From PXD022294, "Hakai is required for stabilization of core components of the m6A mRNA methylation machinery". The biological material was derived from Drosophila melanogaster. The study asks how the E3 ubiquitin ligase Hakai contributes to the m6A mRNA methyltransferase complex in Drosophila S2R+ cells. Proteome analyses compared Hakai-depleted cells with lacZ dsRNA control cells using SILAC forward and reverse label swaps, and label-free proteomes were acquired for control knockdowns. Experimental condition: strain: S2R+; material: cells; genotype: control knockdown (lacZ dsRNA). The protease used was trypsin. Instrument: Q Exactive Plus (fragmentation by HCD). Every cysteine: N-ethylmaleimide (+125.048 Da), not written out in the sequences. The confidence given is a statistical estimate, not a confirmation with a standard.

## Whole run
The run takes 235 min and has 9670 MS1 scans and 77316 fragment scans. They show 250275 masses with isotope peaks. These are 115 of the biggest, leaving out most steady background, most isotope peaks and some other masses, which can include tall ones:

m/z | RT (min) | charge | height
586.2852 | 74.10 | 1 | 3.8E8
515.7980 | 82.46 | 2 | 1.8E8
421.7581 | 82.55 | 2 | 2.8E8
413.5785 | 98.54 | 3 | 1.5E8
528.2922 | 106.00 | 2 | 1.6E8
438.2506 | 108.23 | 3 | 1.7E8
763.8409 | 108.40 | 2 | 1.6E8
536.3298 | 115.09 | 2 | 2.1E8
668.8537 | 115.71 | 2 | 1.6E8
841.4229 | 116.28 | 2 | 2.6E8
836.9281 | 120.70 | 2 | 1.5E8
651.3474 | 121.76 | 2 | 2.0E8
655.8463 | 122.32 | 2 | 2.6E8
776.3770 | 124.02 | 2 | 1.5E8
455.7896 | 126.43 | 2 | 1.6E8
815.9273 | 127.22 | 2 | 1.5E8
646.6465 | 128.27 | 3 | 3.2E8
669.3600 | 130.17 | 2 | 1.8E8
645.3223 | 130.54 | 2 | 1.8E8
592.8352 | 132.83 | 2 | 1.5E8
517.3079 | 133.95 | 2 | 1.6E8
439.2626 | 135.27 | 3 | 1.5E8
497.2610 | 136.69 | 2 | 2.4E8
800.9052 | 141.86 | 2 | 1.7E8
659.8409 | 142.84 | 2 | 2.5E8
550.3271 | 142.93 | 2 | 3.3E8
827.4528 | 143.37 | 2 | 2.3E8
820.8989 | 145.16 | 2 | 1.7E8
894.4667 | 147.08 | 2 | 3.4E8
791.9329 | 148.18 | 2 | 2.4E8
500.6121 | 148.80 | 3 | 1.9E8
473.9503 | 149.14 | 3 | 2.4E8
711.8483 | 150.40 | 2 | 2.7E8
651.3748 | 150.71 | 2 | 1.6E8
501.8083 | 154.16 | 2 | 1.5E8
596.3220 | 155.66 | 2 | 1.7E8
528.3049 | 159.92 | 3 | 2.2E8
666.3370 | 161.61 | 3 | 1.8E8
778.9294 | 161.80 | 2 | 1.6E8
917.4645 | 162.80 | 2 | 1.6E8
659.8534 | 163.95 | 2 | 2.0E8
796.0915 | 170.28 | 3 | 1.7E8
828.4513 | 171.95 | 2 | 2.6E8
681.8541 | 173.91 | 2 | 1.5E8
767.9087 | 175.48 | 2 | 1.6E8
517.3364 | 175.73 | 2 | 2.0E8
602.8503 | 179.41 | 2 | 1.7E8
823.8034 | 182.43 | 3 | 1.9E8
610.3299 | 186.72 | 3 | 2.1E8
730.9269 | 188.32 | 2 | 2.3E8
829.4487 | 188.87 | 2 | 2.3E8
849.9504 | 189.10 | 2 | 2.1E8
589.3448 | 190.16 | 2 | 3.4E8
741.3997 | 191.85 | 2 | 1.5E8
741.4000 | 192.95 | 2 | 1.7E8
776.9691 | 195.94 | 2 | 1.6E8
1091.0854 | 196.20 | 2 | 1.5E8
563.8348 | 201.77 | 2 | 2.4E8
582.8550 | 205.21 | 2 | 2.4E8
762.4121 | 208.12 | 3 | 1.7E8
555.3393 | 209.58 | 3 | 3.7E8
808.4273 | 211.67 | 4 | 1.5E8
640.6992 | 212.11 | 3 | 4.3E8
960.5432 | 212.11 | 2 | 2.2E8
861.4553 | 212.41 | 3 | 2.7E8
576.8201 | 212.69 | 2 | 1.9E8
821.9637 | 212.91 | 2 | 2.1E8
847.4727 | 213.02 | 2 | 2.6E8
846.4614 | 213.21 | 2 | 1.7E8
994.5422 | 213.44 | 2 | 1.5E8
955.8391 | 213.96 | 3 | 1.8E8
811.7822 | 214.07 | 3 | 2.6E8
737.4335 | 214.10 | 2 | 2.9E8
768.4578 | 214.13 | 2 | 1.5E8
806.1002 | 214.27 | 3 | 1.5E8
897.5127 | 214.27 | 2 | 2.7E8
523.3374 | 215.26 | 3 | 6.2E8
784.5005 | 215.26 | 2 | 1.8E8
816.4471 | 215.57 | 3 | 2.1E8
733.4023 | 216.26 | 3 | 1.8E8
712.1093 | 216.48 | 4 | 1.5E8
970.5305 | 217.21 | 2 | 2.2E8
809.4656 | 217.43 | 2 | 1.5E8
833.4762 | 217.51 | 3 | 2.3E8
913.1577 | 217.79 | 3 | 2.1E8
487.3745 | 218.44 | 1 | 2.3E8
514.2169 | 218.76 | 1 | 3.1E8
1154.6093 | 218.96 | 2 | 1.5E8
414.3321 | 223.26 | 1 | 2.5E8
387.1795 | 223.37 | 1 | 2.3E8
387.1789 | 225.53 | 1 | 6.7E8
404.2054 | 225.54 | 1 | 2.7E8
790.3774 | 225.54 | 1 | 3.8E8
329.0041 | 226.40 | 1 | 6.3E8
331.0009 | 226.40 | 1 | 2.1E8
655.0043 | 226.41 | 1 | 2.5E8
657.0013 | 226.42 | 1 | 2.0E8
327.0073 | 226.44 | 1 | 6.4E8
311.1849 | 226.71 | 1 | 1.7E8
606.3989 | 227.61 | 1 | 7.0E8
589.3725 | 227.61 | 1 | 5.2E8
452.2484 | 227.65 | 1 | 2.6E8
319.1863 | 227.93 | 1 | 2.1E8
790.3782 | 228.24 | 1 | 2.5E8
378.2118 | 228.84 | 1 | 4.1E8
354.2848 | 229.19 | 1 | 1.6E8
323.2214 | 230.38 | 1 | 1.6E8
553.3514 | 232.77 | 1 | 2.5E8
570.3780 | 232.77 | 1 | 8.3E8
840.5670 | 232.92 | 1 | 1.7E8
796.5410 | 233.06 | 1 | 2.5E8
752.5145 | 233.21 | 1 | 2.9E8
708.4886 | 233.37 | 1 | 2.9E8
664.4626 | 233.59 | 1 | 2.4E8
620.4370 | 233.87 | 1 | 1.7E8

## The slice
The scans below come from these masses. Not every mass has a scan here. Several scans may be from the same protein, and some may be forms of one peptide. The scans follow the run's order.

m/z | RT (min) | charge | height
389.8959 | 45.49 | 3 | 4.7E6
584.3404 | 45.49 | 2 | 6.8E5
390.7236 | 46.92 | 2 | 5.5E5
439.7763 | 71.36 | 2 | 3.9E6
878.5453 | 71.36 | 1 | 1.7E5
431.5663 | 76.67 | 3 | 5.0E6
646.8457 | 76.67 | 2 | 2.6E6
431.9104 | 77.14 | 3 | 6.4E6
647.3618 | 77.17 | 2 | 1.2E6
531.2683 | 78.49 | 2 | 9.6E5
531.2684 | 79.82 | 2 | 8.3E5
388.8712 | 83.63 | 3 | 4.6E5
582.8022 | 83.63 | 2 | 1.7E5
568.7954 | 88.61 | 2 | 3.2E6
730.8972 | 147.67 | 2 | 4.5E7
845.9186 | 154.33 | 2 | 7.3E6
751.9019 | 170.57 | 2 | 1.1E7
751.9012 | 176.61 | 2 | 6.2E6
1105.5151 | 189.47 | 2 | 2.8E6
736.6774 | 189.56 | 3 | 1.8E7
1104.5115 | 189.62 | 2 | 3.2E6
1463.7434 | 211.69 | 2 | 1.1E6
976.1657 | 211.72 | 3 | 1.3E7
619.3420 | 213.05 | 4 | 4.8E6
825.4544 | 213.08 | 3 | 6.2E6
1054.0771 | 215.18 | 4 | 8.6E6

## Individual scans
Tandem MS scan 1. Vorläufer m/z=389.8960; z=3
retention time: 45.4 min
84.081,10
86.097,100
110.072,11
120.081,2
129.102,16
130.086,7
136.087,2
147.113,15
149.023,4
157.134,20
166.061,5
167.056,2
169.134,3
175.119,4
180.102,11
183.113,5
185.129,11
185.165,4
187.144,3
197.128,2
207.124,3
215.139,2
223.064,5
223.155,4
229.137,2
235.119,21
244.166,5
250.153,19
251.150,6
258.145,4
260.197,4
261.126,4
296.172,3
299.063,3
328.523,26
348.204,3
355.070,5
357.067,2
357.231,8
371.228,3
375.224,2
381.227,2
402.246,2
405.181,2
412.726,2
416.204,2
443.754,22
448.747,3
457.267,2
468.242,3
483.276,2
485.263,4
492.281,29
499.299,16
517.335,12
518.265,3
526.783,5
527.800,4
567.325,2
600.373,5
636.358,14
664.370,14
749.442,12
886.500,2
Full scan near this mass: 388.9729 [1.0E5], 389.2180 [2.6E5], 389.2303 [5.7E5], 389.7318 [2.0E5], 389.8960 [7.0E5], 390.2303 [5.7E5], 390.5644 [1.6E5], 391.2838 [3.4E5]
Peak annotations: 86.10 = imm L/I, 492.28 = y8(2+), 328.52 = y8(3+), 443.75 = y7(2+), 235.12 = int(PH), 157.13 = a2, 250.15 = y4(2+), 499.30 = y4, 636.36 = y5, 749.44 = y6, 110.07 = imm H, 185.13 = b2, 251.15 = int(HL), 527.80 = y9(2+), 175.12 = y1, 485.26 = int(PHLH), 223.16 = int(HL-28), 348.20 = int(PHL), 296.17 = y7(3+), 207.12 = int(PH-28), 402.25 = y3, 375.22 = y6(2+), 886.50 = y7
Peptide: IAPHLHPQVR (99%)

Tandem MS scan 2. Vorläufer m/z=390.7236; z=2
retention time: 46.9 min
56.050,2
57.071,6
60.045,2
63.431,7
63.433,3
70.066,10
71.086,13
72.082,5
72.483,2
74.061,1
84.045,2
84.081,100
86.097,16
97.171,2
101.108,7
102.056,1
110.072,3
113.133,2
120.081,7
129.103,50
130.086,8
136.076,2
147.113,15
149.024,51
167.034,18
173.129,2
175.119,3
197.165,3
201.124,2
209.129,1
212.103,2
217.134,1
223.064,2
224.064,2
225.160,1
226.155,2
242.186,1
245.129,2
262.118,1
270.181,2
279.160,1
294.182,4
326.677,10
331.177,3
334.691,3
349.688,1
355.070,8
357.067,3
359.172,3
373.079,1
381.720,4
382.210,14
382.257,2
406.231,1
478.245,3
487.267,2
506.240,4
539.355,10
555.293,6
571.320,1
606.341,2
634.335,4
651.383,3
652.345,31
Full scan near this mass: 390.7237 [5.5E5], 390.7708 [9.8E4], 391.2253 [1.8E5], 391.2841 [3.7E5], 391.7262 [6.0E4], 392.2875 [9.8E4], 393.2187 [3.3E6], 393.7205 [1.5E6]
Peak annotations: 84.08 = imm K-17, 129.10 = y1-18, 652.35 = y6, 147.11 = y1, 382.21 = p-17(2+), 70.07 = imm P, 326.68 = y6(2+), 130.09 = y1-17, 101.11 = a1, 120.08 = imm F, 555.29 = y5, 506.24 = int(PGGFF), 294.18 = y2, 381.72 = p-18(2+), 634.34 = b6, 359.17 = int(PGGF), 226.16 = b2, 212.10 = int(PGG), 487.27 = b5, 606.34 = a6, 262.12 = int(GGF), 209.13 = b2-17
Peptide: KPGGFFK (90%)

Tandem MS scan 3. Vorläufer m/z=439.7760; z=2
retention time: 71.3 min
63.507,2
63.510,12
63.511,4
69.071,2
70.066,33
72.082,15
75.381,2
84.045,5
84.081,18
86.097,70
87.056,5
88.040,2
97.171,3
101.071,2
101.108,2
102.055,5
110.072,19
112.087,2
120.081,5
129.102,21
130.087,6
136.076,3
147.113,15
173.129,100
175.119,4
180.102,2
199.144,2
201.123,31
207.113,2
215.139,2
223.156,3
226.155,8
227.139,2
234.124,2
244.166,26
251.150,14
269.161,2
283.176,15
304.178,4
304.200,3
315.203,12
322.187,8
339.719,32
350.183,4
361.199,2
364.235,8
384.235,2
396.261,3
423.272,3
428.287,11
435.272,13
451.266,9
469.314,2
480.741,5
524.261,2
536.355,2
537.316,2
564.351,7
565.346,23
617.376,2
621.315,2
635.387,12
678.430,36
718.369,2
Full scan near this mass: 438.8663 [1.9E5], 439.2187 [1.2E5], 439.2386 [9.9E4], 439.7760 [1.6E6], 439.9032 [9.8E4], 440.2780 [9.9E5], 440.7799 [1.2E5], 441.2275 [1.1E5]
Peak annotations: 173.13 = a2, 86.10 = imm L/I, 678.43 = y6, 70.07 = imm P, 339.72 = y6(2+), 201.12 = b2, 244.17 = y2, 565.35 = y5, 129.10 = y1-18, 110.07 = imm H, 84.08 = imm K-17, 147.11 = y1, 283.18 = y5(2+), 251.15 = int(IH), 435.27 = int(IHLA), 315.20 = y3, 635.39 = b6, 428.29 = y4, 451.27 = b4, 226.16 = y2-18, 322.19 = int(HLA), 364.24 = int(IIH), 564.35 = b5, 130.09 = y1-17, 396.26 = y7(2+), 223.16 = int(IH-28), 423.27 = a4, 227.14 = y2-17, 536.36 = a5, 101.11 = imm K, 617.38 = b6-18
Peptide: SIIHLAPK (99%)

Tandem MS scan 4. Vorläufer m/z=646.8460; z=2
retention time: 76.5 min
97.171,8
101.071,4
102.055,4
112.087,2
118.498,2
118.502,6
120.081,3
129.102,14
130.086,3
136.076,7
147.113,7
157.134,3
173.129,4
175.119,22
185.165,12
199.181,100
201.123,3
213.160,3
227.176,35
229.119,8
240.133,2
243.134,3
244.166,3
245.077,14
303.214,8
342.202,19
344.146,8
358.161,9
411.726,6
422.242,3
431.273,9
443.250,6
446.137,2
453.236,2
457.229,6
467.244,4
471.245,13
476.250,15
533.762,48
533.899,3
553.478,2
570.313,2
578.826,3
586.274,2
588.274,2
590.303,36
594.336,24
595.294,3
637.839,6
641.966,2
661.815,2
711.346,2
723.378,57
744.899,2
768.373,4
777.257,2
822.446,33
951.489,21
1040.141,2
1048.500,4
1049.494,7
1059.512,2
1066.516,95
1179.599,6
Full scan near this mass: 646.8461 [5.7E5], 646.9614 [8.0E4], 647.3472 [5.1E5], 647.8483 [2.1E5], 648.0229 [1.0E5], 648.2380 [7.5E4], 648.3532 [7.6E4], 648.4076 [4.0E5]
Peak annotations: 199.18 = a2, 1066.52 = y8, 723.38 = y5, 533.76 = y8(2+), 590.30 = y9(2+), 227.18 = b2, 822.45 = y6, 594.34 = y4, 175.12 = y1, 951.49 = y7, 342.20 = b3, 476.25 = y7(2+), 245.08 = int(DE), 471.25 = b4, 431.27 = y3, 358.16 = int(LDE), 344.15 = int(DEV), 303.21 = y2, 229.12 = int(LD), 136.08 = imm Y, 1049.49 = y8-17, 1179.60 = y9, 637.84 = p-18(2+), 411.73 = y6(2+), 443.25 = a4, 457.23 = int(LDEV), 102.06 = imm E, 1048.50 = y8-18, 101.07 = imm Q, 467.24 = y7-18(2+), 201.12 = int(LD-28), 112.09 = imm R-17, 453.24 = b4-18, 570.31 = b5
Peptide: LLDEVEYQKR (99%)

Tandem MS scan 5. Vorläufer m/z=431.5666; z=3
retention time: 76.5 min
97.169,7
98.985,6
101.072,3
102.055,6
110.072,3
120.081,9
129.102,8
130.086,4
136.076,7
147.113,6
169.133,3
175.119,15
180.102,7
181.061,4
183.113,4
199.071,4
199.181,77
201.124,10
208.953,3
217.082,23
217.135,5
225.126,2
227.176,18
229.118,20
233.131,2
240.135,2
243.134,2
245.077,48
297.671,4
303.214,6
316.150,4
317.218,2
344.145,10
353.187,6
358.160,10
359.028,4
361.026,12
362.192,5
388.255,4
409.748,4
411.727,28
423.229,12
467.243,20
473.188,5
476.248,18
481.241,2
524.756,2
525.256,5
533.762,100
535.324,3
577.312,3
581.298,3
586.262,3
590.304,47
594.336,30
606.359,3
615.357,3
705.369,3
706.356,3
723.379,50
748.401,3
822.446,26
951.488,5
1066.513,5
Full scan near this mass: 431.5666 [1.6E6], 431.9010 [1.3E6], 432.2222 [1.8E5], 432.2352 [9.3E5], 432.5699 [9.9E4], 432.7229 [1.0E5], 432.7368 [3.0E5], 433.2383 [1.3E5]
The same neutral mass as scan 4, at another charge and at about the same time. Shared peaks include scan 4's y5, y6, y6(2+), y7, y7(2+), y8, y8(2+) and y9(2+).
Peak annotations: 533.76 = y8(2+), 199.18 = a2, 723.38 = y5, 245.08 = int(DE), 590.30 = y9(2+), 594.34 = y4, 411.73 = y6(2+), 822.45 = y6, 217.08 = int(DE-28), 467.24 = y7-18(2+), 229.12 = int(LD), 227.18 = b2, 476.25 = y7(2+), 175.12 = y1, 201.12 = int(LD-28), 358.16 = int(LDE), 344.15 = int(DEV), 136.08 = imm Y, 303.21 = y2, 353.19 = y5-18(2+), 102.06 = imm E, 951.49 = y7, 473.19 = int(DEVE), 1066.51 = y8, 362.19 = y5(2+), 297.67 = y4(2+), 706.36 = y5-17, 101.07 = imm Q, 581.30 = y9-18(2+), 705.37 = y5-18, 577.31 = y4-17, 524.76 = y8-18(2+)
Peptide: LLDEVEYQKR (99%)

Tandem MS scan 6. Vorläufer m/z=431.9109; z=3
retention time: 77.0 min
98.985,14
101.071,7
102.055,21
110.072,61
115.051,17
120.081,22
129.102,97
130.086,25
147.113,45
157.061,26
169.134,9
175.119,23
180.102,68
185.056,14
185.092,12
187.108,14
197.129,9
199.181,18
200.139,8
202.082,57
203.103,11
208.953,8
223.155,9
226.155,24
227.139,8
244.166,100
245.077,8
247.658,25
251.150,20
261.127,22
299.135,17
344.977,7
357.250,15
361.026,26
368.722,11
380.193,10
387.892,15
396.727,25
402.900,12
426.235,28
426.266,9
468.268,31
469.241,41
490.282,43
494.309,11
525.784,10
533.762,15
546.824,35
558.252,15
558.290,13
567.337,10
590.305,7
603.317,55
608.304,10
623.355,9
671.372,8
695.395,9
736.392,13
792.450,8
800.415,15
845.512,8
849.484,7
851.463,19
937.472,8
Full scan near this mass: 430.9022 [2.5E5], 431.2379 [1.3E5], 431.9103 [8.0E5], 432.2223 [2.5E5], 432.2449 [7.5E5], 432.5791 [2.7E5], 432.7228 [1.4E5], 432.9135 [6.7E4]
Peak annotations: 244.17 = y2, 129.10 = y1-18, 110.07 = imm H, 202.08 = b2, 147.11 = y1, 490.28 = y8(2+), 469.24 = b8(2+), 546.82 = y9(2+), 426.24 = y7(2+), 130.09 = y1-17, 247.66 = y4(2+), 226.16 = y2-18, 102.06 = imm E, 251.15 = int(HI), 851.46 = y7, 357.25 = y3, 800.42 = b7, 185.06 = b2-17, 558.29 = b5, 402.90 = y10(3+), 494.31 = y4, 368.72 = y6(2+), 380.19 = int(IEH), 525.78 = b9(2+), 623.36 = y5, 223.16 = int(HI-28), 671.37 = b6, 227.14 = y2-17, 937.47 = b8
Peptide: SNLKDIEHIPK (99%)

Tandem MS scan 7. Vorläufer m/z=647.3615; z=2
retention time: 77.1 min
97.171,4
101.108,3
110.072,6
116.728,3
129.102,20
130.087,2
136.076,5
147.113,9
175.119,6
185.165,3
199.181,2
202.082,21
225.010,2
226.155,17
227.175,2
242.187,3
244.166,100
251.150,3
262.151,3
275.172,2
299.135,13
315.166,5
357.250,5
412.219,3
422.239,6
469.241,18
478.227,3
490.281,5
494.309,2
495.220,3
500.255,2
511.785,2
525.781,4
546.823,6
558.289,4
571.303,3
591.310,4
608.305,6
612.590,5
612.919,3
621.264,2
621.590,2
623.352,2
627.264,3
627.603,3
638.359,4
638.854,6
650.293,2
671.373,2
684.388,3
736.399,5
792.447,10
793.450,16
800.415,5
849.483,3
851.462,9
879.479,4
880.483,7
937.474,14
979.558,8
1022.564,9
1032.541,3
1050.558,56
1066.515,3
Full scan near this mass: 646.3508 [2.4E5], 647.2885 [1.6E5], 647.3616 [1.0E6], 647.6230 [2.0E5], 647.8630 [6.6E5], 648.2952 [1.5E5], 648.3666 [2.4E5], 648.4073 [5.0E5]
Same neutral mass as scan 6, in a different charge state and at about the same time. The peaks in common include scan 6's y1, y2, y3, y4, y5, y7, y8(2+) and y9(2+).
Peak annotations: 244.17 = y2, 1050.56 = b9, 202.08 = b2, 129.10 = y1-18, 469.24 = b8(2+), 226.16 = y2-18, 937.47 = b8, 1022.56 = a9, 851.46 = y7, 147.11 = y1, 979.56 = y8, 110.07 = imm H, 546.82 = y9(2+), 638.85 = p-17(2+), 357.25 = y3, 490.28 = y8(2+), 315.17 = b3, 800.42 = b7, 558.29 = b5, 525.78 = b9(2+), 638.36 = p-18(2+), 242.19 = int(LK), 495.22 = int(DIEH), 101.11 = imm K, 251.15 = int(HI), 1032.54 = b9-18, 494.31 = y4, 623.35 = y5, 671.37 = b6, 130.09 = y1-17
Peptide: SNLKDIEHIPK (99%)

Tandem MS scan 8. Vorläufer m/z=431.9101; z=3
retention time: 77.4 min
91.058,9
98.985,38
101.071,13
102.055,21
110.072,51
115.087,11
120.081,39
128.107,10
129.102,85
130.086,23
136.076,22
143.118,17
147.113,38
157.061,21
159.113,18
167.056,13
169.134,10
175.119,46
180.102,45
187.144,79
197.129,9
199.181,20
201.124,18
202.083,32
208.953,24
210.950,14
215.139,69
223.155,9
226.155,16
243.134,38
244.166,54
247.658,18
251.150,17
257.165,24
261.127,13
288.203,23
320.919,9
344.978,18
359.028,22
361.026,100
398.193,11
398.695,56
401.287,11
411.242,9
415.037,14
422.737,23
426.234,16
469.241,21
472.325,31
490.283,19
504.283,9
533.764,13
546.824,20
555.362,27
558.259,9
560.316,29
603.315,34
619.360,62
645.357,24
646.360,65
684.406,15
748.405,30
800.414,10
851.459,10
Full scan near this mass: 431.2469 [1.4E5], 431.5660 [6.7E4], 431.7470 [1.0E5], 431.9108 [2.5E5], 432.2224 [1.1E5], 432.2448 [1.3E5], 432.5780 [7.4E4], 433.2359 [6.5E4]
The same neutral mass as scan 7, in a different charge state and at about the same time. The peaks in common include scan 7's b2, b7, b8(2+), y1, y2, y7, y8(2+) and y9(2+).
Peak annotations: 129.10 = y1-18, 244.17 = y2, 110.07 = imm H, 147.11 = y1, 202.08 = b2, 130.09 = y1-17, 102.06 = imm E, 469.24 = b8(2+), 546.82 = y9(2+), 490.28 = y8(2+), 247.66 = y4(2+), 426.23 = y7(2+), 226.16 = y2-18, 800.41 = b7, 851.46 = y7
Peptide: SNLKDIEHIPK (99%)

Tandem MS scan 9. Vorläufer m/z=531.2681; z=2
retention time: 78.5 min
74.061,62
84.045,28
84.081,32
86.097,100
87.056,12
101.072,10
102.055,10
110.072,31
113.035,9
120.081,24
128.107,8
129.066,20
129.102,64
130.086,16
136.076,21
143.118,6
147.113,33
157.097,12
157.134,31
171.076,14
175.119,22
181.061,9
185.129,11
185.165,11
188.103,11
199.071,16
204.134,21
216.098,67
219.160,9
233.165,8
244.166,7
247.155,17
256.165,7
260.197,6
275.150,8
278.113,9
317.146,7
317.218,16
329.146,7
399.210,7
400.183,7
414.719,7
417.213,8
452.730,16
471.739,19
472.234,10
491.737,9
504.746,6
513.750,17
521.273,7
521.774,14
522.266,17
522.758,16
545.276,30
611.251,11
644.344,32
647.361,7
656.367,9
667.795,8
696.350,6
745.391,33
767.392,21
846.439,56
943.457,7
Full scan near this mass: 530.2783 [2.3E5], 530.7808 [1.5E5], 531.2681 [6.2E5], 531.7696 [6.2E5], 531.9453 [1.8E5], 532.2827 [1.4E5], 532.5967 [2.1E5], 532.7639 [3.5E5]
Peak annotations: 86.10 = imm L/I, 216.10 = b2, 129.10 = y1-18, 74.06 = a1, 846.44 = y7, 745.39 = y6, 147.11 = y1, 644.34 = y5, 84.08 = imm K-17, 545.28 = y4, 204.13 = y2, 471.74 = y8-18(2+), 522.27 = p-18(2+), 317.22 = y3, 130.09 = y1-17, 522.76 = p-17(2+), 199.07 = b2-17, 87.06 = imm N, 188.10 = a2, 472.23 = y8-17(2+), 400.18 = b4-18, 414.72 = y7-18(2+), 317.15 = b3, 943.46 = y8-17
Peptide: TNTTVCLGK (99%)

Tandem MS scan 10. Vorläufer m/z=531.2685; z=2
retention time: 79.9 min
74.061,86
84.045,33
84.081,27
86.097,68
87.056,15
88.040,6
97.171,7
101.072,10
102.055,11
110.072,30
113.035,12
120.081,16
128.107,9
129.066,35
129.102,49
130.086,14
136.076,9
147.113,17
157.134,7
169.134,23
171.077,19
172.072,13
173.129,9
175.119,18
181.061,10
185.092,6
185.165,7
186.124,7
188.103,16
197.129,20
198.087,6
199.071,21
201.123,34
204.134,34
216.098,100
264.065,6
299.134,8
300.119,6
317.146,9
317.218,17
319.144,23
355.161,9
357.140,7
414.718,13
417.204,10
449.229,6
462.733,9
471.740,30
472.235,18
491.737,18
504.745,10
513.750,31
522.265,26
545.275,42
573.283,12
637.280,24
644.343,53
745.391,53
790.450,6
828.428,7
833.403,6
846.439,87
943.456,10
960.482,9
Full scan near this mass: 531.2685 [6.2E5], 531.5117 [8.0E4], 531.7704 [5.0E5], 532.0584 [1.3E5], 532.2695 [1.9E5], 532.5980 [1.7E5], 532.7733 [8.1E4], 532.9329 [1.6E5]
The same precursor as scan 9. Recurring here: that scan's b3, y1, y2, y3, y4, y5, y6 and y7.
Peak annotations: 216.10 = b2, 846.44 = y7, 74.06 = a1, 86.10 = imm L/I, 644.34 = y5, 745.39 = y6, 129.10 = y1-18, 545.28 = y4, 201.12 = int(TV), 204.13 = y2, 471.74 = y8-18(2+), 84.08 = imm K-17, 522.27 = p-18(2+), 199.07 = b2-17, 472.24 = y8-17(2+), 317.22 = y3, 147.11 = y1, 188.10 = a2, 87.06 = imm N, 130.09 = y1-17, 414.72 = y7-18(2+), 943.46 = y8-17, 173.13 = int(TV-28), 317.15 = b3, 960.48 = y8, 299.13 = b3-18, 186.12 = y2-18, 828.43 = y7-18, 198.09 = b2-18, 300.12 = b3-17
Peptide: TNTTVCLGK (99%)

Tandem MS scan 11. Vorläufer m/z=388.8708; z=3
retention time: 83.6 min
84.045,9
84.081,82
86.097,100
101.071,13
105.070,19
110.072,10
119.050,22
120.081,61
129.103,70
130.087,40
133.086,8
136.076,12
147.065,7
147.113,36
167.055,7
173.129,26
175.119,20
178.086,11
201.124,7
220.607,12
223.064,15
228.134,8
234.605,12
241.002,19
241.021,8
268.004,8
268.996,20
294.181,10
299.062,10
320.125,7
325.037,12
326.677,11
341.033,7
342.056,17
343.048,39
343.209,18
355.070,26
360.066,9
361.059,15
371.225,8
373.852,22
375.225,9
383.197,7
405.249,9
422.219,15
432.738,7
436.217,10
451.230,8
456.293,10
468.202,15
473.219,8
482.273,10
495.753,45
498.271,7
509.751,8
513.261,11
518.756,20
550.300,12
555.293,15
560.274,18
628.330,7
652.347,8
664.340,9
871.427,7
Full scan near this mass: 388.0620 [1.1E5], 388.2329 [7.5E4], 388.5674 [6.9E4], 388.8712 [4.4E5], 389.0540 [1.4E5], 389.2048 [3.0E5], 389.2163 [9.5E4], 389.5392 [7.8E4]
Compared with scan 2, this peptide measures about 384.16 Da heavier. Recurring here: scan 2's y1, y2, y5, y6 and y6(2+). Shifted by that mass: scan 2's b5 to 871.43 (b7 here).
Peak annotations: 84.08 = imm K-17, 129.10 = y1-18, 120.08 = imm F, 130.09 = y1-17, 147.11 = y1, 555.29 = y5, 326.68 = y6(2+), 513.26 = b3, 294.18 = y2, 436.22 = b7(2+), 509.75 = b8(2+), 652.35 = y6, 383.20 = p-17(3+), 498.27 = y4, 871.43 = b7
Peptide: CRKPGGFFK (99%)

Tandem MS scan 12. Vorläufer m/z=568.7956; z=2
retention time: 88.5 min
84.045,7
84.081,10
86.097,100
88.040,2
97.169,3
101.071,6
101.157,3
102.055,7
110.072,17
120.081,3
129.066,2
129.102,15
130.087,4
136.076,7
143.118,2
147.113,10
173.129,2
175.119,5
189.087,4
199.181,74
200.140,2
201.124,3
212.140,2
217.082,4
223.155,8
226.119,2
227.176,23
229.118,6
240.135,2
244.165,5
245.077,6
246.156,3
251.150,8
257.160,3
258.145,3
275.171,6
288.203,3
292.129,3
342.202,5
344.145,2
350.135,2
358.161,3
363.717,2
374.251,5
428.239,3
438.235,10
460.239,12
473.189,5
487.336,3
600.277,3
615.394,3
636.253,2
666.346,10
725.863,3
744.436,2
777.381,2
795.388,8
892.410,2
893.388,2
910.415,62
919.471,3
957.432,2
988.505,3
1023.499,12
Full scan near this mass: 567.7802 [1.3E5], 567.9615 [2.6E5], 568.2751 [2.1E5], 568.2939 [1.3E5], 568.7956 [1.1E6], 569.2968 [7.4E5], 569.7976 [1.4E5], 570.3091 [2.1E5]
Against scan 4, this peptide measures about 156.10 Da lighter. The peaks in common include that scan's b2 and b3. Moved by the same mass: that scan's y2 to 147.11 (y1 here), y3 to 275.17 (y2 here), y4 to 438.24 (y3 here), y6 to 666.35 (y5 here), y7 to 795.39 (y6 here).
Peak annotations: 86.10 = imm L/I, 199.18 = a2, 910.42 = y7, 227.18 = b2, 129.10 = y1-18, 1023.50 = y8, 666.35 = y5, 147.11 = y1, 84.08 = imm K-17, 438.24 = y3, 795.39 = y6, 136.08 = imm Y, 84.05 = imm E-18, 102.06 = imm E, 101.07 = imm Q, 275.17 = y2, 245.08 = int(DE), 229.12 = int(LD), 473.19 = int(DEVE), 342.20 = b3, 217.08 = int(DE-28), 130.09 = y1-17, 292.13 = int(YQ), 258.15 = y2-17, 257.16 = y2-18, 201.12 = int(LD-28), 358.16 = int(LDE), 893.39 = y7-17, 344.15 = int(DEV), 88.04 = imm D, 777.38 = y6-18, 892.41 = y7-18
Peptide: LLDEVEYQK (99%)
Another precursor seems to contribute: HLYGELDEEQIKAR [z=3] - 175.12 = y1, 246.16 = y2, 251.15 = b2, 374.25 = y3, 487.34 = y4, 600.28 = b5, 615.39 = y5, 744.44 = y6, 957.43 = b8, 988.51 = y8

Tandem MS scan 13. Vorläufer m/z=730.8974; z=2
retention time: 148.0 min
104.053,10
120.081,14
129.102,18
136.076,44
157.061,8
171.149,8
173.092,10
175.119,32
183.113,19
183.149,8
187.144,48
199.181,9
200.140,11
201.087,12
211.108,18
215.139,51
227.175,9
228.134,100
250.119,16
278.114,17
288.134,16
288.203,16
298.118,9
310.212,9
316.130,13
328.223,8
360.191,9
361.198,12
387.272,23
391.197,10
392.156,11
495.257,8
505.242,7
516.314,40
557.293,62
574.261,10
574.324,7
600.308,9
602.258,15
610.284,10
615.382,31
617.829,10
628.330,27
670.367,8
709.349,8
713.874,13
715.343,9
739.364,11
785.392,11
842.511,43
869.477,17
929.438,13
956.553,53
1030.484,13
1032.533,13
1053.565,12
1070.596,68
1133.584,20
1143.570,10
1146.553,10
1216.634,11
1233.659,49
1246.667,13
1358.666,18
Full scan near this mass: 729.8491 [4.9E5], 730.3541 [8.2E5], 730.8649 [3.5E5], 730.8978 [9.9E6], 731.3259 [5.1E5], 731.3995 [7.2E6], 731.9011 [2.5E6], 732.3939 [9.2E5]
Peak annotations: 228.13 = b2, 1070.60 = y9, 956.55 = y8, 1233.66 = y10, 136.08 = imm Y, 842.51 = y7, 516.31 = y4, 175.12 = y1, 615.38 = y5, 387.27 = y3, 211.11 = b2-17, 278.11 = int(NY), 250.12 = int(NY-28), 288.20 = y2, 602.26 = b5-17, 1053.57 = y9-17, 392.16 = int(NYN), 1216.63 = y10-17, 200.14 = a2, 391.20 = b3, 715.34 = b6-17, 505.24 = b4
Peptide: LNYNNLNVEVLR (99%)

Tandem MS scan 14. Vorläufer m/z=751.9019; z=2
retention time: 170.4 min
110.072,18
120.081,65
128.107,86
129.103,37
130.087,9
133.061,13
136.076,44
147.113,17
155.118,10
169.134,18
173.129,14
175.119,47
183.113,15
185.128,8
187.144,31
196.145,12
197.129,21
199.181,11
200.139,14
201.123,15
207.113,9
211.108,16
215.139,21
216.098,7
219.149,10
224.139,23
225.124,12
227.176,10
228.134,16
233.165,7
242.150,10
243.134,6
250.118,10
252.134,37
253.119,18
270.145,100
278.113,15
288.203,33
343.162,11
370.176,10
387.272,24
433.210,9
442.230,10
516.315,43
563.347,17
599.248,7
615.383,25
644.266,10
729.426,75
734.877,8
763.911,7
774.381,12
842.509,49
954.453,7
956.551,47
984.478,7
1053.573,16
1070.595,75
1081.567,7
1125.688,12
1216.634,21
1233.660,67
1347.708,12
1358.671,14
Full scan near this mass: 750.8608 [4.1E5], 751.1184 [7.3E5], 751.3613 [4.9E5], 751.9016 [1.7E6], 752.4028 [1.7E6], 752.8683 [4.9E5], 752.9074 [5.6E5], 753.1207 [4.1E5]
Peak annotations: 270.15 = b2, 128.11 = a1, 1070.60 = y9, 729.43 = y6, 1233.66 = y10, 842.51 = y7, 956.55 = y8, 175.12 = y1, 136.08 = imm Y, 516.32 = y4, 252.13 = b2-18, 288.20 = y2, 615.38 = y5, 387.27 = y3, 1216.63 = y10-17, 253.12 = b2-17, 1053.57 = y9-17, 228.13 = int(NL), 278.11 = int(NY), 200.14 = int(NL-28), 774.38 = b6, 1347.71 = y11, 343.16 = int(NVE), 250.12 = int(NY-28), 442.23 = int(NVEV), 644.27 = b5-17, 242.15 = a2, 433.21 = b3
Peptide: [+42.0106]-LNYNNLNVEVLR (50%) or none of these (50%)

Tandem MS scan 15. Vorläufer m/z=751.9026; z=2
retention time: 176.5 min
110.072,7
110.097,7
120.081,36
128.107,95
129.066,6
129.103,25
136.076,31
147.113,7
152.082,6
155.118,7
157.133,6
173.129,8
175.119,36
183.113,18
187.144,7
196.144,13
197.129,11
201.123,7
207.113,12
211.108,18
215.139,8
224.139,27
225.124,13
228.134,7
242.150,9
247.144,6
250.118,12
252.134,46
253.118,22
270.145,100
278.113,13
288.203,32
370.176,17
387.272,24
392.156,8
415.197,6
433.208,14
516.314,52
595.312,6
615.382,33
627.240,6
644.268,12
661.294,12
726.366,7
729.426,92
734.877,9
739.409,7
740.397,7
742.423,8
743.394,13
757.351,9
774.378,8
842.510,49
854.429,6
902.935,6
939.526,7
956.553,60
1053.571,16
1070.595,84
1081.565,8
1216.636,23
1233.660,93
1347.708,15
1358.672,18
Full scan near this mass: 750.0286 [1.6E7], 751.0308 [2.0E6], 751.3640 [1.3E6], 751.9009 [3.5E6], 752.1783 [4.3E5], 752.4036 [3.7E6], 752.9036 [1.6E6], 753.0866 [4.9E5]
Peak annotations: 270.15 = b2, 128.11 = a1, 1233.66 = y10, 729.43 = y6, 1070.60 = y9, 956.55 = y8, 516.31 = y4, 842.51 = y7, 252.13 = b2-18, 175.12 = y1, 615.38 = y5, 288.20 = y2, 136.08 = imm Y, 387.27 = y3, 1216.64 = y10-17, 253.12 = b2-17, 1053.57 = y9-17, 1347.71 = y11, 433.21 = b3, 278.11 = int(NY), 743.39 = p-17(2+), 661.29 = b5, 644.27 = b5-17, 250.12 = int(NY-28), 242.15 = a2, 757.35 = b6-17, 392.16 = int(NYN), 774.38 = b6, 228.13 = int(NL), 939.53 = y8-17, 415.20 = b3-18
Peptide: [+42.0106]-LNYNNLNVEVLR (30%) or none of these (70%)

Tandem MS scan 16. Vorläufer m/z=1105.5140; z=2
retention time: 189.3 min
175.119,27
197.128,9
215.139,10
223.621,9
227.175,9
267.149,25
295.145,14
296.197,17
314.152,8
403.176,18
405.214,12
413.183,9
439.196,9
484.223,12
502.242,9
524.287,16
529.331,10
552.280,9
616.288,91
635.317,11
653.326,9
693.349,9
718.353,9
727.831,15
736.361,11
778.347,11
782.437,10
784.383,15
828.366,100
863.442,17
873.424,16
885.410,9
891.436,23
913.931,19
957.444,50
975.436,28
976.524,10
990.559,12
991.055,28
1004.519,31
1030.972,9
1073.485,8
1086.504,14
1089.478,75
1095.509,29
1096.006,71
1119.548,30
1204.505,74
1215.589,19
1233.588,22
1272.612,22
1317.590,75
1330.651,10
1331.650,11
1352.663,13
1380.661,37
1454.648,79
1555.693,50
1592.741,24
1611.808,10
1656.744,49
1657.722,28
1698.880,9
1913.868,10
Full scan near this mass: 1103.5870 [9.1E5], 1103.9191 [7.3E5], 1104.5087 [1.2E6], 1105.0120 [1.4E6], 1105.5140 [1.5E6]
Peak annotations: 828.37 = y6, 616.29 = y4, 1454.65 = y11, 1317.59 = y10, 1089.48 = y8, 1204.51 = y9, 1096.01 = p-17(2+), 957.44 = y16(2+), 1555.69 = y12, 1656.74 = y13, 1380.66 = b12, 1004.52 = b9, 1119.55 = b10, 1095.51 = p-18(2+), 975.44 = y7, 175.12 = y1, 267.15 = a2, 1592.74 = b14, 891.44 = b8, 1233.59 = b11, 913.93 = y15(2+), 1215.59 = b11-18, 403.18 = y2, 863.44 = a8, 524.29 = a5, 873.42 = b8-18, 727.83 = y11(2+), 295.15 = b2, 1352.66 = a12, 405.21 = int(FSGL), 778.35 = y12(2+), 736.36 = b7-18, 635.32 = b6-18, 1913.87 = y16, 976.52 = a9, 215.14 = int(LT), 439.20 = b4, 197.13 = int(LT-18), 1030.97 = y17(2+), 653.33 = b6, 552.28 = b5, 885.41 = y14(2+), 502.24 = y3
Peptide: FFSGLTTHLDNFPDNVCR via the M+2 peak (99%)

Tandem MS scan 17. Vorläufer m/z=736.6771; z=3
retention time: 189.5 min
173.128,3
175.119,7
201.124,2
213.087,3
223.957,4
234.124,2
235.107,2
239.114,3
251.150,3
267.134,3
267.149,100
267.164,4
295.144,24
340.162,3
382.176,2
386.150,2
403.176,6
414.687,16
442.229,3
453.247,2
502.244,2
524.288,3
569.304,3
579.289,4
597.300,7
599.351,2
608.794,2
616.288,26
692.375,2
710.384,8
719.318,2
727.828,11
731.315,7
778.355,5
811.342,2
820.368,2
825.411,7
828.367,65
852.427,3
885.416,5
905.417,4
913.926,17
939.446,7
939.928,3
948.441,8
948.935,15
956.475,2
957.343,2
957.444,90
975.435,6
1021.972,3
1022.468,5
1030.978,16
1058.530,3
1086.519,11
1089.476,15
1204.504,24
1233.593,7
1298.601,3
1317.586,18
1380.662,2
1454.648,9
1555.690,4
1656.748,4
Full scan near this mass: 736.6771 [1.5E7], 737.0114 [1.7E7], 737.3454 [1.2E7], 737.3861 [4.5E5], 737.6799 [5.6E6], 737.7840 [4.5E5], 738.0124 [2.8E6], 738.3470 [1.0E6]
Peak annotations: 267.15 = a2, 957.44 = y16(2+), 828.37 = y6, 616.29 = y4, 1204.50 = y9, 295.14 = b2, 1317.59 = y10, 913.93 = y15(2+), 414.69 = y6(2+), 1030.98 = y17(2+), 948.94 = y16-17(2+), 1089.48 = y8, 727.83 = y11(2+), 1454.65 = y11, 948.44 = y16-18(2+), 731.32 = y5, 175.12 = y1, 1233.59 = b11, 975.44 = y7, 403.18 = y2, 885.42 = y14(2+), 778.36 = y12(2+), 1022.47 = y17-17(2+), 905.42 = y15-17(2+), 1656.75 = y13, 1555.69 = y12, 1021.97 = y17-18(2+), 251.15 = int(HL), 239.11 = int(TH), 213.09 = int(PD), 340.16 = int(TTH), 820.37 = y13-17(2+), 235.11 = int(FS), 719.32 = y11-17(2+), 453.25 = int(LTTH), 1380.66 = b12, 386.15 = y2-17, 382.18 = b3, 502.24 = y3, 811.34 = y6-17
Peptide: FFSGLTTHLDNFPDNVCR (99%)

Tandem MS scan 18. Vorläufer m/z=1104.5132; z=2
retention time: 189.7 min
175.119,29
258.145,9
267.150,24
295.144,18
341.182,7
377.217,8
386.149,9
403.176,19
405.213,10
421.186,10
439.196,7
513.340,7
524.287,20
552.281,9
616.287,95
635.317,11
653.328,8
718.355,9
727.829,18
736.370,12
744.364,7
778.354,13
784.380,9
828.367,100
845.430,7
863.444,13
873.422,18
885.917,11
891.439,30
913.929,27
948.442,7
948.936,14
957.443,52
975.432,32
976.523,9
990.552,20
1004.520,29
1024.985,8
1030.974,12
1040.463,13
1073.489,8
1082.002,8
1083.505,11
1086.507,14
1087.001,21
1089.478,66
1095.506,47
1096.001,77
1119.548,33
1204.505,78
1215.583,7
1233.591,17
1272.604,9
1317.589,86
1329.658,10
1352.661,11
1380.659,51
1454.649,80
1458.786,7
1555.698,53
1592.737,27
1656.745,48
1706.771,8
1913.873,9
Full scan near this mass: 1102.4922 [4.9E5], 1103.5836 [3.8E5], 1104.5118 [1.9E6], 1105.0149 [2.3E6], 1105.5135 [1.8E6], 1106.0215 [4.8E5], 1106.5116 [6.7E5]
Same neutral mass as scan 17, in a different charge state and at about the same time. Recurring here: that scan's y11, y11(2+), y12, y12(2+), y13, y15(2+), y16(2+) and y17(2+).
Peak annotations: 828.37 = y6, 616.29 = y4, 1317.59 = y10, 1454.65 = y11, 1204.51 = y9, 1096.00 = p-17(2+), 1089.48 = y8, 1555.70 = y12, 957.44 = y16(2+), 1380.66 = b12, 1656.75 = y13, 1095.51 = p-18(2+), 1119.55 = b10, 975.43 = y7, 891.44 = b8, 175.12 = y1, 1004.52 = b9, 913.93 = y15(2+), 1592.74 = b14, 267.15 = a2, 524.29 = a5, 403.18 = y2, 727.83 = y11(2+), 873.42 = b8-18, 295.14 = b2, 1233.59 = b11, 948.94 = y16-17(2+), 863.44 = a8, 778.35 = y12(2+), 736.37 = b7-18, 1030.97 = y17(2+), 635.32 = b6-18, 1352.66 = a12, 405.21 = int(FSGL), 421.19 = b4-18, 1913.87 = y16, 386.15 = y2-17, 976.52 = a9, 258.15 = int(SGL), 552.28 = b5, 653.33 = b6, 1706.77 = b15, 1215.58 = b11-18, 439.20 = b4, 948.44 = y16-18(2+)
Peptide: FFSGLTTHLDNFPDNVCR (99%)

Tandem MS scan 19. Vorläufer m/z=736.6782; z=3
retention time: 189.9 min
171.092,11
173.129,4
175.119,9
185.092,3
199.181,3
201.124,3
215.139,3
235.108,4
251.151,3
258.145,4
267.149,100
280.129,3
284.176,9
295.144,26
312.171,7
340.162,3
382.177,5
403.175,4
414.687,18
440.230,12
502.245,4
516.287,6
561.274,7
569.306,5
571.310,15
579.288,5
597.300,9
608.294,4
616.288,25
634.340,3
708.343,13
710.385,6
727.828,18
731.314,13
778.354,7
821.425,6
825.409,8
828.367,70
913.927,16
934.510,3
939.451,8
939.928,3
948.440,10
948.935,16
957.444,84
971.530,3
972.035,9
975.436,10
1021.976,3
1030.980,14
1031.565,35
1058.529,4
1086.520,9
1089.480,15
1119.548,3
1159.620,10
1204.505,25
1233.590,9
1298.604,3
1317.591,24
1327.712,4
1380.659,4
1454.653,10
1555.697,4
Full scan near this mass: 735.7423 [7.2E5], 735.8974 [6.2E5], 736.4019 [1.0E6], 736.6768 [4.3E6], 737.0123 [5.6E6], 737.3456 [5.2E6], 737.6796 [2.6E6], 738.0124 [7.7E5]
The same neutral mass as scan 18, in a different charge state and at about the same time. Shared peaks include that scan's y10, y11, y11(2+), y12, y12(2+), y15(2+), y16(2+) and y17(2+).
Peak annotations: 267.15 = a2, 957.44 = y16(2+), 828.37 = y6, 295.14 = b2, 1204.51 = y9, 616.29 = y4, 1317.59 = y10, 414.69 = y6(2+), 727.83 = y11(2+), 948.94 = y16-17(2+), 913.93 = y15(2+), 1089.48 = y8, 1030.98 = y17(2+), 731.31 = y5, 948.44 = y16-18(2+), 1454.65 = y11, 975.44 = y7, 175.12 = y1, 1233.59 = b11, 778.35 = y12(2+), 382.18 = b3, 403.18 = y2, 235.11 = int(FS), 608.29 = b11-18(2+), 1555.70 = y12, 502.25 = y3, 1380.66 = b12, 258.15 = int(SGL), 1021.98 = y17-18(2+), 340.16 = int(TTH), 215.14 = int(LT), 251.15 = int(HL), 1119.55 = b10
Peptide: FFSGLTTHLDNFPDNVCR (99%)

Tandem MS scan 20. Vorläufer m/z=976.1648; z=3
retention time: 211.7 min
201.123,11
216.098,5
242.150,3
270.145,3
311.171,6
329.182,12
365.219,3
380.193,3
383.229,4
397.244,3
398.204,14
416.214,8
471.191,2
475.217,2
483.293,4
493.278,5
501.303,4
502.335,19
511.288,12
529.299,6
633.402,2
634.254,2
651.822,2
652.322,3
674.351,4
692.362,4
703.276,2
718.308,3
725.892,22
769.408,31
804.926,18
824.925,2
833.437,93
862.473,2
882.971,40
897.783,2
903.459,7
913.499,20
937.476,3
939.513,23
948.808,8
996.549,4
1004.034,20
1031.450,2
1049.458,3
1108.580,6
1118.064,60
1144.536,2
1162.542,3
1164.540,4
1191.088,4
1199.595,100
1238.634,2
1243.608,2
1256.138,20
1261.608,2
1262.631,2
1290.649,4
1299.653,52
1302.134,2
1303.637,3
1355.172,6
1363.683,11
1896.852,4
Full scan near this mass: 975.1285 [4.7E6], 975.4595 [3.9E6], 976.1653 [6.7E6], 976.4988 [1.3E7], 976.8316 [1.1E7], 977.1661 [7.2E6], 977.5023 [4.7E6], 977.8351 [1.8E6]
Peak annotations: 1199.60 = y21(2+), 833.44 = y16(2+), 1118.06 = y20(2+), 1299.65 = y23(2+), 882.97 = y17(2+), 769.41 = y14(2+), 939.51 = y18(2+), 725.89 = y13(2+), 1256.14 = y22(2+), 1004.03 = y19(2+), 502.34 = y4, 804.93 = y15(2+), 398.20 = b4-18, 511.29 = b5-18, 329.18 = b3, 1363.68 = y24(2+), 201.12 = b2, 416.21 = b4, 529.30 = b5, 311.17 = b3-18, 1355.17 = y24-17(2+), 216.10 = int(QS), 996.55 = y9, 674.35 = b6-18, 692.36 = b6, 1191.09 = y21-17(2+), 501.30 = a5, 1290.65 = y23-18(2+), 1162.54 = b9, 380.19 = int(PNPA), 1049.46 = b8, 242.15 = int(LQ), 471.19 = int(CEL), 1031.45 = b8-18, 1261.61 = b10, 824.93 = y16-17(2+), 1144.54 = b9-18, 634.25 = int(LYCE), 1243.61 = b10-18
Peptide: SLQSLYCELVGASPSNRPNPADIITR (99%)

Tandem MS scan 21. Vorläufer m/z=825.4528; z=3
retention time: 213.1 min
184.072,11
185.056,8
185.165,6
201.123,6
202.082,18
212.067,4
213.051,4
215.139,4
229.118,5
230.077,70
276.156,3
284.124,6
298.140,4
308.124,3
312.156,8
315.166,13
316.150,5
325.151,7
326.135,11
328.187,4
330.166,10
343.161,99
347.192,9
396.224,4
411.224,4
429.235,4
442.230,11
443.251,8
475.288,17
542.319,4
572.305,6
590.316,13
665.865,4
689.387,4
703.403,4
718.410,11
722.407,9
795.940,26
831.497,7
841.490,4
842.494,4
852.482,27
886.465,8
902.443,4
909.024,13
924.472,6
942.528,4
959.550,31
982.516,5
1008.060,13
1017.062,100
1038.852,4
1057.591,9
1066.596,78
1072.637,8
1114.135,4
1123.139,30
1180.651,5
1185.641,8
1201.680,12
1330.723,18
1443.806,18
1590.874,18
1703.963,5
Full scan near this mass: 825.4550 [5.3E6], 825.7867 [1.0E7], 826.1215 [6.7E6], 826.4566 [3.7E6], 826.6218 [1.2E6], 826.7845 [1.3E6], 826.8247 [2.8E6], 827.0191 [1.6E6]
Peak annotations: 1017.06 = y17(2+), 343.16 = b3, 1066.60 = y18(2+), 230.08 = b2, 959.55 = y8, 1123.14 = y19(2+), 852.48 = y14(2+), 795.94 = y13(2+), 1330.72 = y11, 202.08 = a2, 1443.81 = y12, 1590.87 = y13, 475.29 = y4, 590.32 = y5, 909.02 = y15(2+), 1008.06 = y17-18(2+), 315.17 = a3, 1201.68 = y10, 718.41 = y6, 442.23 = b4, 326.14 = b3-17, 330.17 = y3-17, 347.19 = y3, 1057.59 = y18-18(2+), 722.41 = y12(2+), 1072.64 = y9, 443.25 = int(DTLL), 325.15 = b3-18, 831.50 = y7, 572.31 = y5-18, 201.12 = int(DL-28), 229.12 = int(DL), 1703.96 = y14, 1180.65 = y20(2+), 316.15 = int(VDT), 1114.14 = y19-18(2+), 213.05 = b2-17, 665.87 = y11(2+), 942.53 = y8-17, 215.14 = int(TL), 429.24 = int(LVDT), 212.07 = b2-18, 298.14 = int(VDT-18), 328.19 = int(DLV), 276.16 = y2
Peptide: NDLVDTLLFLEEIQIKDKAEK (99%)

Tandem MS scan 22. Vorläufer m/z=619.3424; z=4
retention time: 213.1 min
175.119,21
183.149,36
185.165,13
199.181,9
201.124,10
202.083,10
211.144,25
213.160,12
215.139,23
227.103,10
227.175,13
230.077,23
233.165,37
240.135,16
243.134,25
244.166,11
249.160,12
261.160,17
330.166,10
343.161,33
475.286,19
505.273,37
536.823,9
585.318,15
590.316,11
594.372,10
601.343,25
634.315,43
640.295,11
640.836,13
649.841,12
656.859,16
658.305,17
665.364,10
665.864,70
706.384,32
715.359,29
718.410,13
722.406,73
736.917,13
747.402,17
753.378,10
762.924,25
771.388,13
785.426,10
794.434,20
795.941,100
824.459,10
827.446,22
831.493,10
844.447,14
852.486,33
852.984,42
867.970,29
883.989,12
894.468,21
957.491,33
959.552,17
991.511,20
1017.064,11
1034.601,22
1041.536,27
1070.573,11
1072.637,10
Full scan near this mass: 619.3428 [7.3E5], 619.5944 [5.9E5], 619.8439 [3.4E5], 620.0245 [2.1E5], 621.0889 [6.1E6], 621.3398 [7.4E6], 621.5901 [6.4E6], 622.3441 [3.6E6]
The same neutral mass as scan 21, in a different charge state and at about the same time. Shared peaks include that scan's y7, y8, y9, y11(2+), y12(2+), y13(2+), y14(2+) and y17(2+).
Peak annotations: 795.94 = y13(2+), 722.41 = y12(2+), 665.86 = y11(2+), 852.98 = y14(2+) M+1, 233.17 = int(LF-28), 852.49 = y14(2+), 343.16 = b3, 243.13 = int(LE), 601.34 = y10(2+), 215.14 = int(TL), 230.08 = b2, 475.29 = y4, 959.55 = y8, 261.16 = int(LF), 658.31 = b6, 656.86 = y11-18(2+), 185.17 = int(LV-28), 227.18 = int(LL), 718.41 = y6, 771.39 = b7, 213.16 = int(LV), 590.32 = y5, 640.30 = b6-18, 1017.06 = y17(2+), 831.49 = y7, 330.17 = y3-17, 202.08 = a2, 753.38 = b7-18, 1072.64 = y9, 536.82 = y9(2+), 199.18 = int(LL-28)
Peptide: NDLVDTLLFLEEIQIKDKAEK (99%)

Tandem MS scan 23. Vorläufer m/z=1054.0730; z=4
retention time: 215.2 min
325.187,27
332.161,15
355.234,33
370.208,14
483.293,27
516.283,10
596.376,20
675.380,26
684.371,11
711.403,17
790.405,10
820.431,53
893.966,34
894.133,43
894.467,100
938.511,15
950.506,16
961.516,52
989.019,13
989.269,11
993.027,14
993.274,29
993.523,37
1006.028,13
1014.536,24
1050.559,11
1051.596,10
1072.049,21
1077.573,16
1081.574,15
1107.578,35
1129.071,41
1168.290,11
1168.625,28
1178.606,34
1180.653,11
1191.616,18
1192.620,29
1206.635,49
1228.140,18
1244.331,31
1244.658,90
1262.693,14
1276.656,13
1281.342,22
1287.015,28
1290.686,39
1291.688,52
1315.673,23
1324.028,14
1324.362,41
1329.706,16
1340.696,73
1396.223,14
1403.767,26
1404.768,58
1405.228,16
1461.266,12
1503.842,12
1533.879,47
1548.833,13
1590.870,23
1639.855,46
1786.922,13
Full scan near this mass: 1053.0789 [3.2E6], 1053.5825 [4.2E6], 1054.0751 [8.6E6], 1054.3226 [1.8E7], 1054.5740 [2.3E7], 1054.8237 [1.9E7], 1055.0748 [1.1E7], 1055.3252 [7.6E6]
Peak annotations: 894.47 = y24(3+) M+1, 1244.66 = y33(3+) M+1, 1340.70 = y24(2+), 820.43 = y15(2+), 1206.64 = y32(3+), 1533.88 = b13, 1639.86 = y15, 894.13 = y24(3+), 1129.07 = y20(2+), 1107.58 = y10, 893.97 = y16(2+), 1178.61 = y21(2+), 355.23 = b3, 1244.33 = y33(3+), 1168.63 = y31(3+) M+1, 1287.02 = y34(3+), 325.19 = int(PQV), 483.29 = b4, 675.38 = y6, 1014.54 = y18(2+), 1315.67 = y12, 1072.05 = y19(2+), 596.38 = b5, 1228.14 = y22(2+), 711.40 = b6, 1329.71 = y35(3+), 950.51 = y17(2+), 1081.57 = y29(3+), 370.21 = int(LQQ), 1396.22 = y25-17(2+), 1786.92 = y16, 1006.03 = y18-17(2+), 1461.27 = y26(2+), 1168.29 = y31(3+), 1050.56 = y9, 790.41 = y7
Peptide: LLQQLDLFIAHLQPQVVNDQIFPQVAHGFLDTNATIR (99%)

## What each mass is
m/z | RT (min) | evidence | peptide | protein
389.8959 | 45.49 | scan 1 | IAPHLHPQVR | yata
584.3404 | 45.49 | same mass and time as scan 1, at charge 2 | IAPHLHPQVR | yata
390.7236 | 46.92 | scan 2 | KPGGFFK | yata
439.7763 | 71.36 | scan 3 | SIIHLAPK | yata
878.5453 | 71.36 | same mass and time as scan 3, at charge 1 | SIIHLAPK | yata
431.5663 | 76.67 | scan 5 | LLDEVEYQKR | yata
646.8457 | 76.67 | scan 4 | LLDEVEYQKR | yata
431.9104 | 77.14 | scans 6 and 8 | SNLKDIEHIPK | yata
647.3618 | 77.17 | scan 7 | SNLKDIEHIPK | yata
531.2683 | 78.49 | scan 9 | TNTTVCLGK | yata
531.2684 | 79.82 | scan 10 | TNTTVCLGK | yata
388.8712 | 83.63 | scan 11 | CRKPGGFFK | yata
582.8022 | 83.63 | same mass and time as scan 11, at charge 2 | CRKPGGFFK | yata
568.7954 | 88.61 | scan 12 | LLDEVEYQK | yata
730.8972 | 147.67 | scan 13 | LNYNNLNVEVLR | yata
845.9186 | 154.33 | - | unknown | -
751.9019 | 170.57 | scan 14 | [+42.0106]-LNYNNLNVEVLR (only a guess) | yata, if the peptide is right
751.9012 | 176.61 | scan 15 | [+42.0106]-LNYNNLNVEVLR (only a guess) | yata, if the peptide is right
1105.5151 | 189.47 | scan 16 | FFSGLTTHLDNFPDNVCR via the M+2 peak | yata
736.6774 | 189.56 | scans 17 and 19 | FFSGLTTHLDNFPDNVCR | yata
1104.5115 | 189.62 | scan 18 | FFSGLTTHLDNFPDNVCR | yata
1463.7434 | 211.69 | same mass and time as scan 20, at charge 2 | SLQSLYCELVGASPSNRPNPADIITR | yata
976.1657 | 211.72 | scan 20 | SLQSLYCELVGASPSNRPNPADIITR | yata
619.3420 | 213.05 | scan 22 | NDLVDTLLFLEEIQIKDKAEK | yata
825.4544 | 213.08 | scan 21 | NDLVDTLLFLEEIQIKDKAEK | yata
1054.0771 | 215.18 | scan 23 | LLQQLDLFIAHLQPQVVNDQIFPQVAHGFLDTNATIR | yata

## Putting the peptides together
- Scans 1, 2, 3, 4, 5, 6, 7, 8, 9, 10, 11, 12, 13, 16, 17, 18, 19, 20, 21, 22 and 23: 13 peptides of N-terminal kinase-like protein (yata, Q9VAH7). These scans cover residues 224-290, 293-310, 340-349, 369-405, 411-430 and 446-464 of its 873 residues. Scans 14 and 15 may belong here too.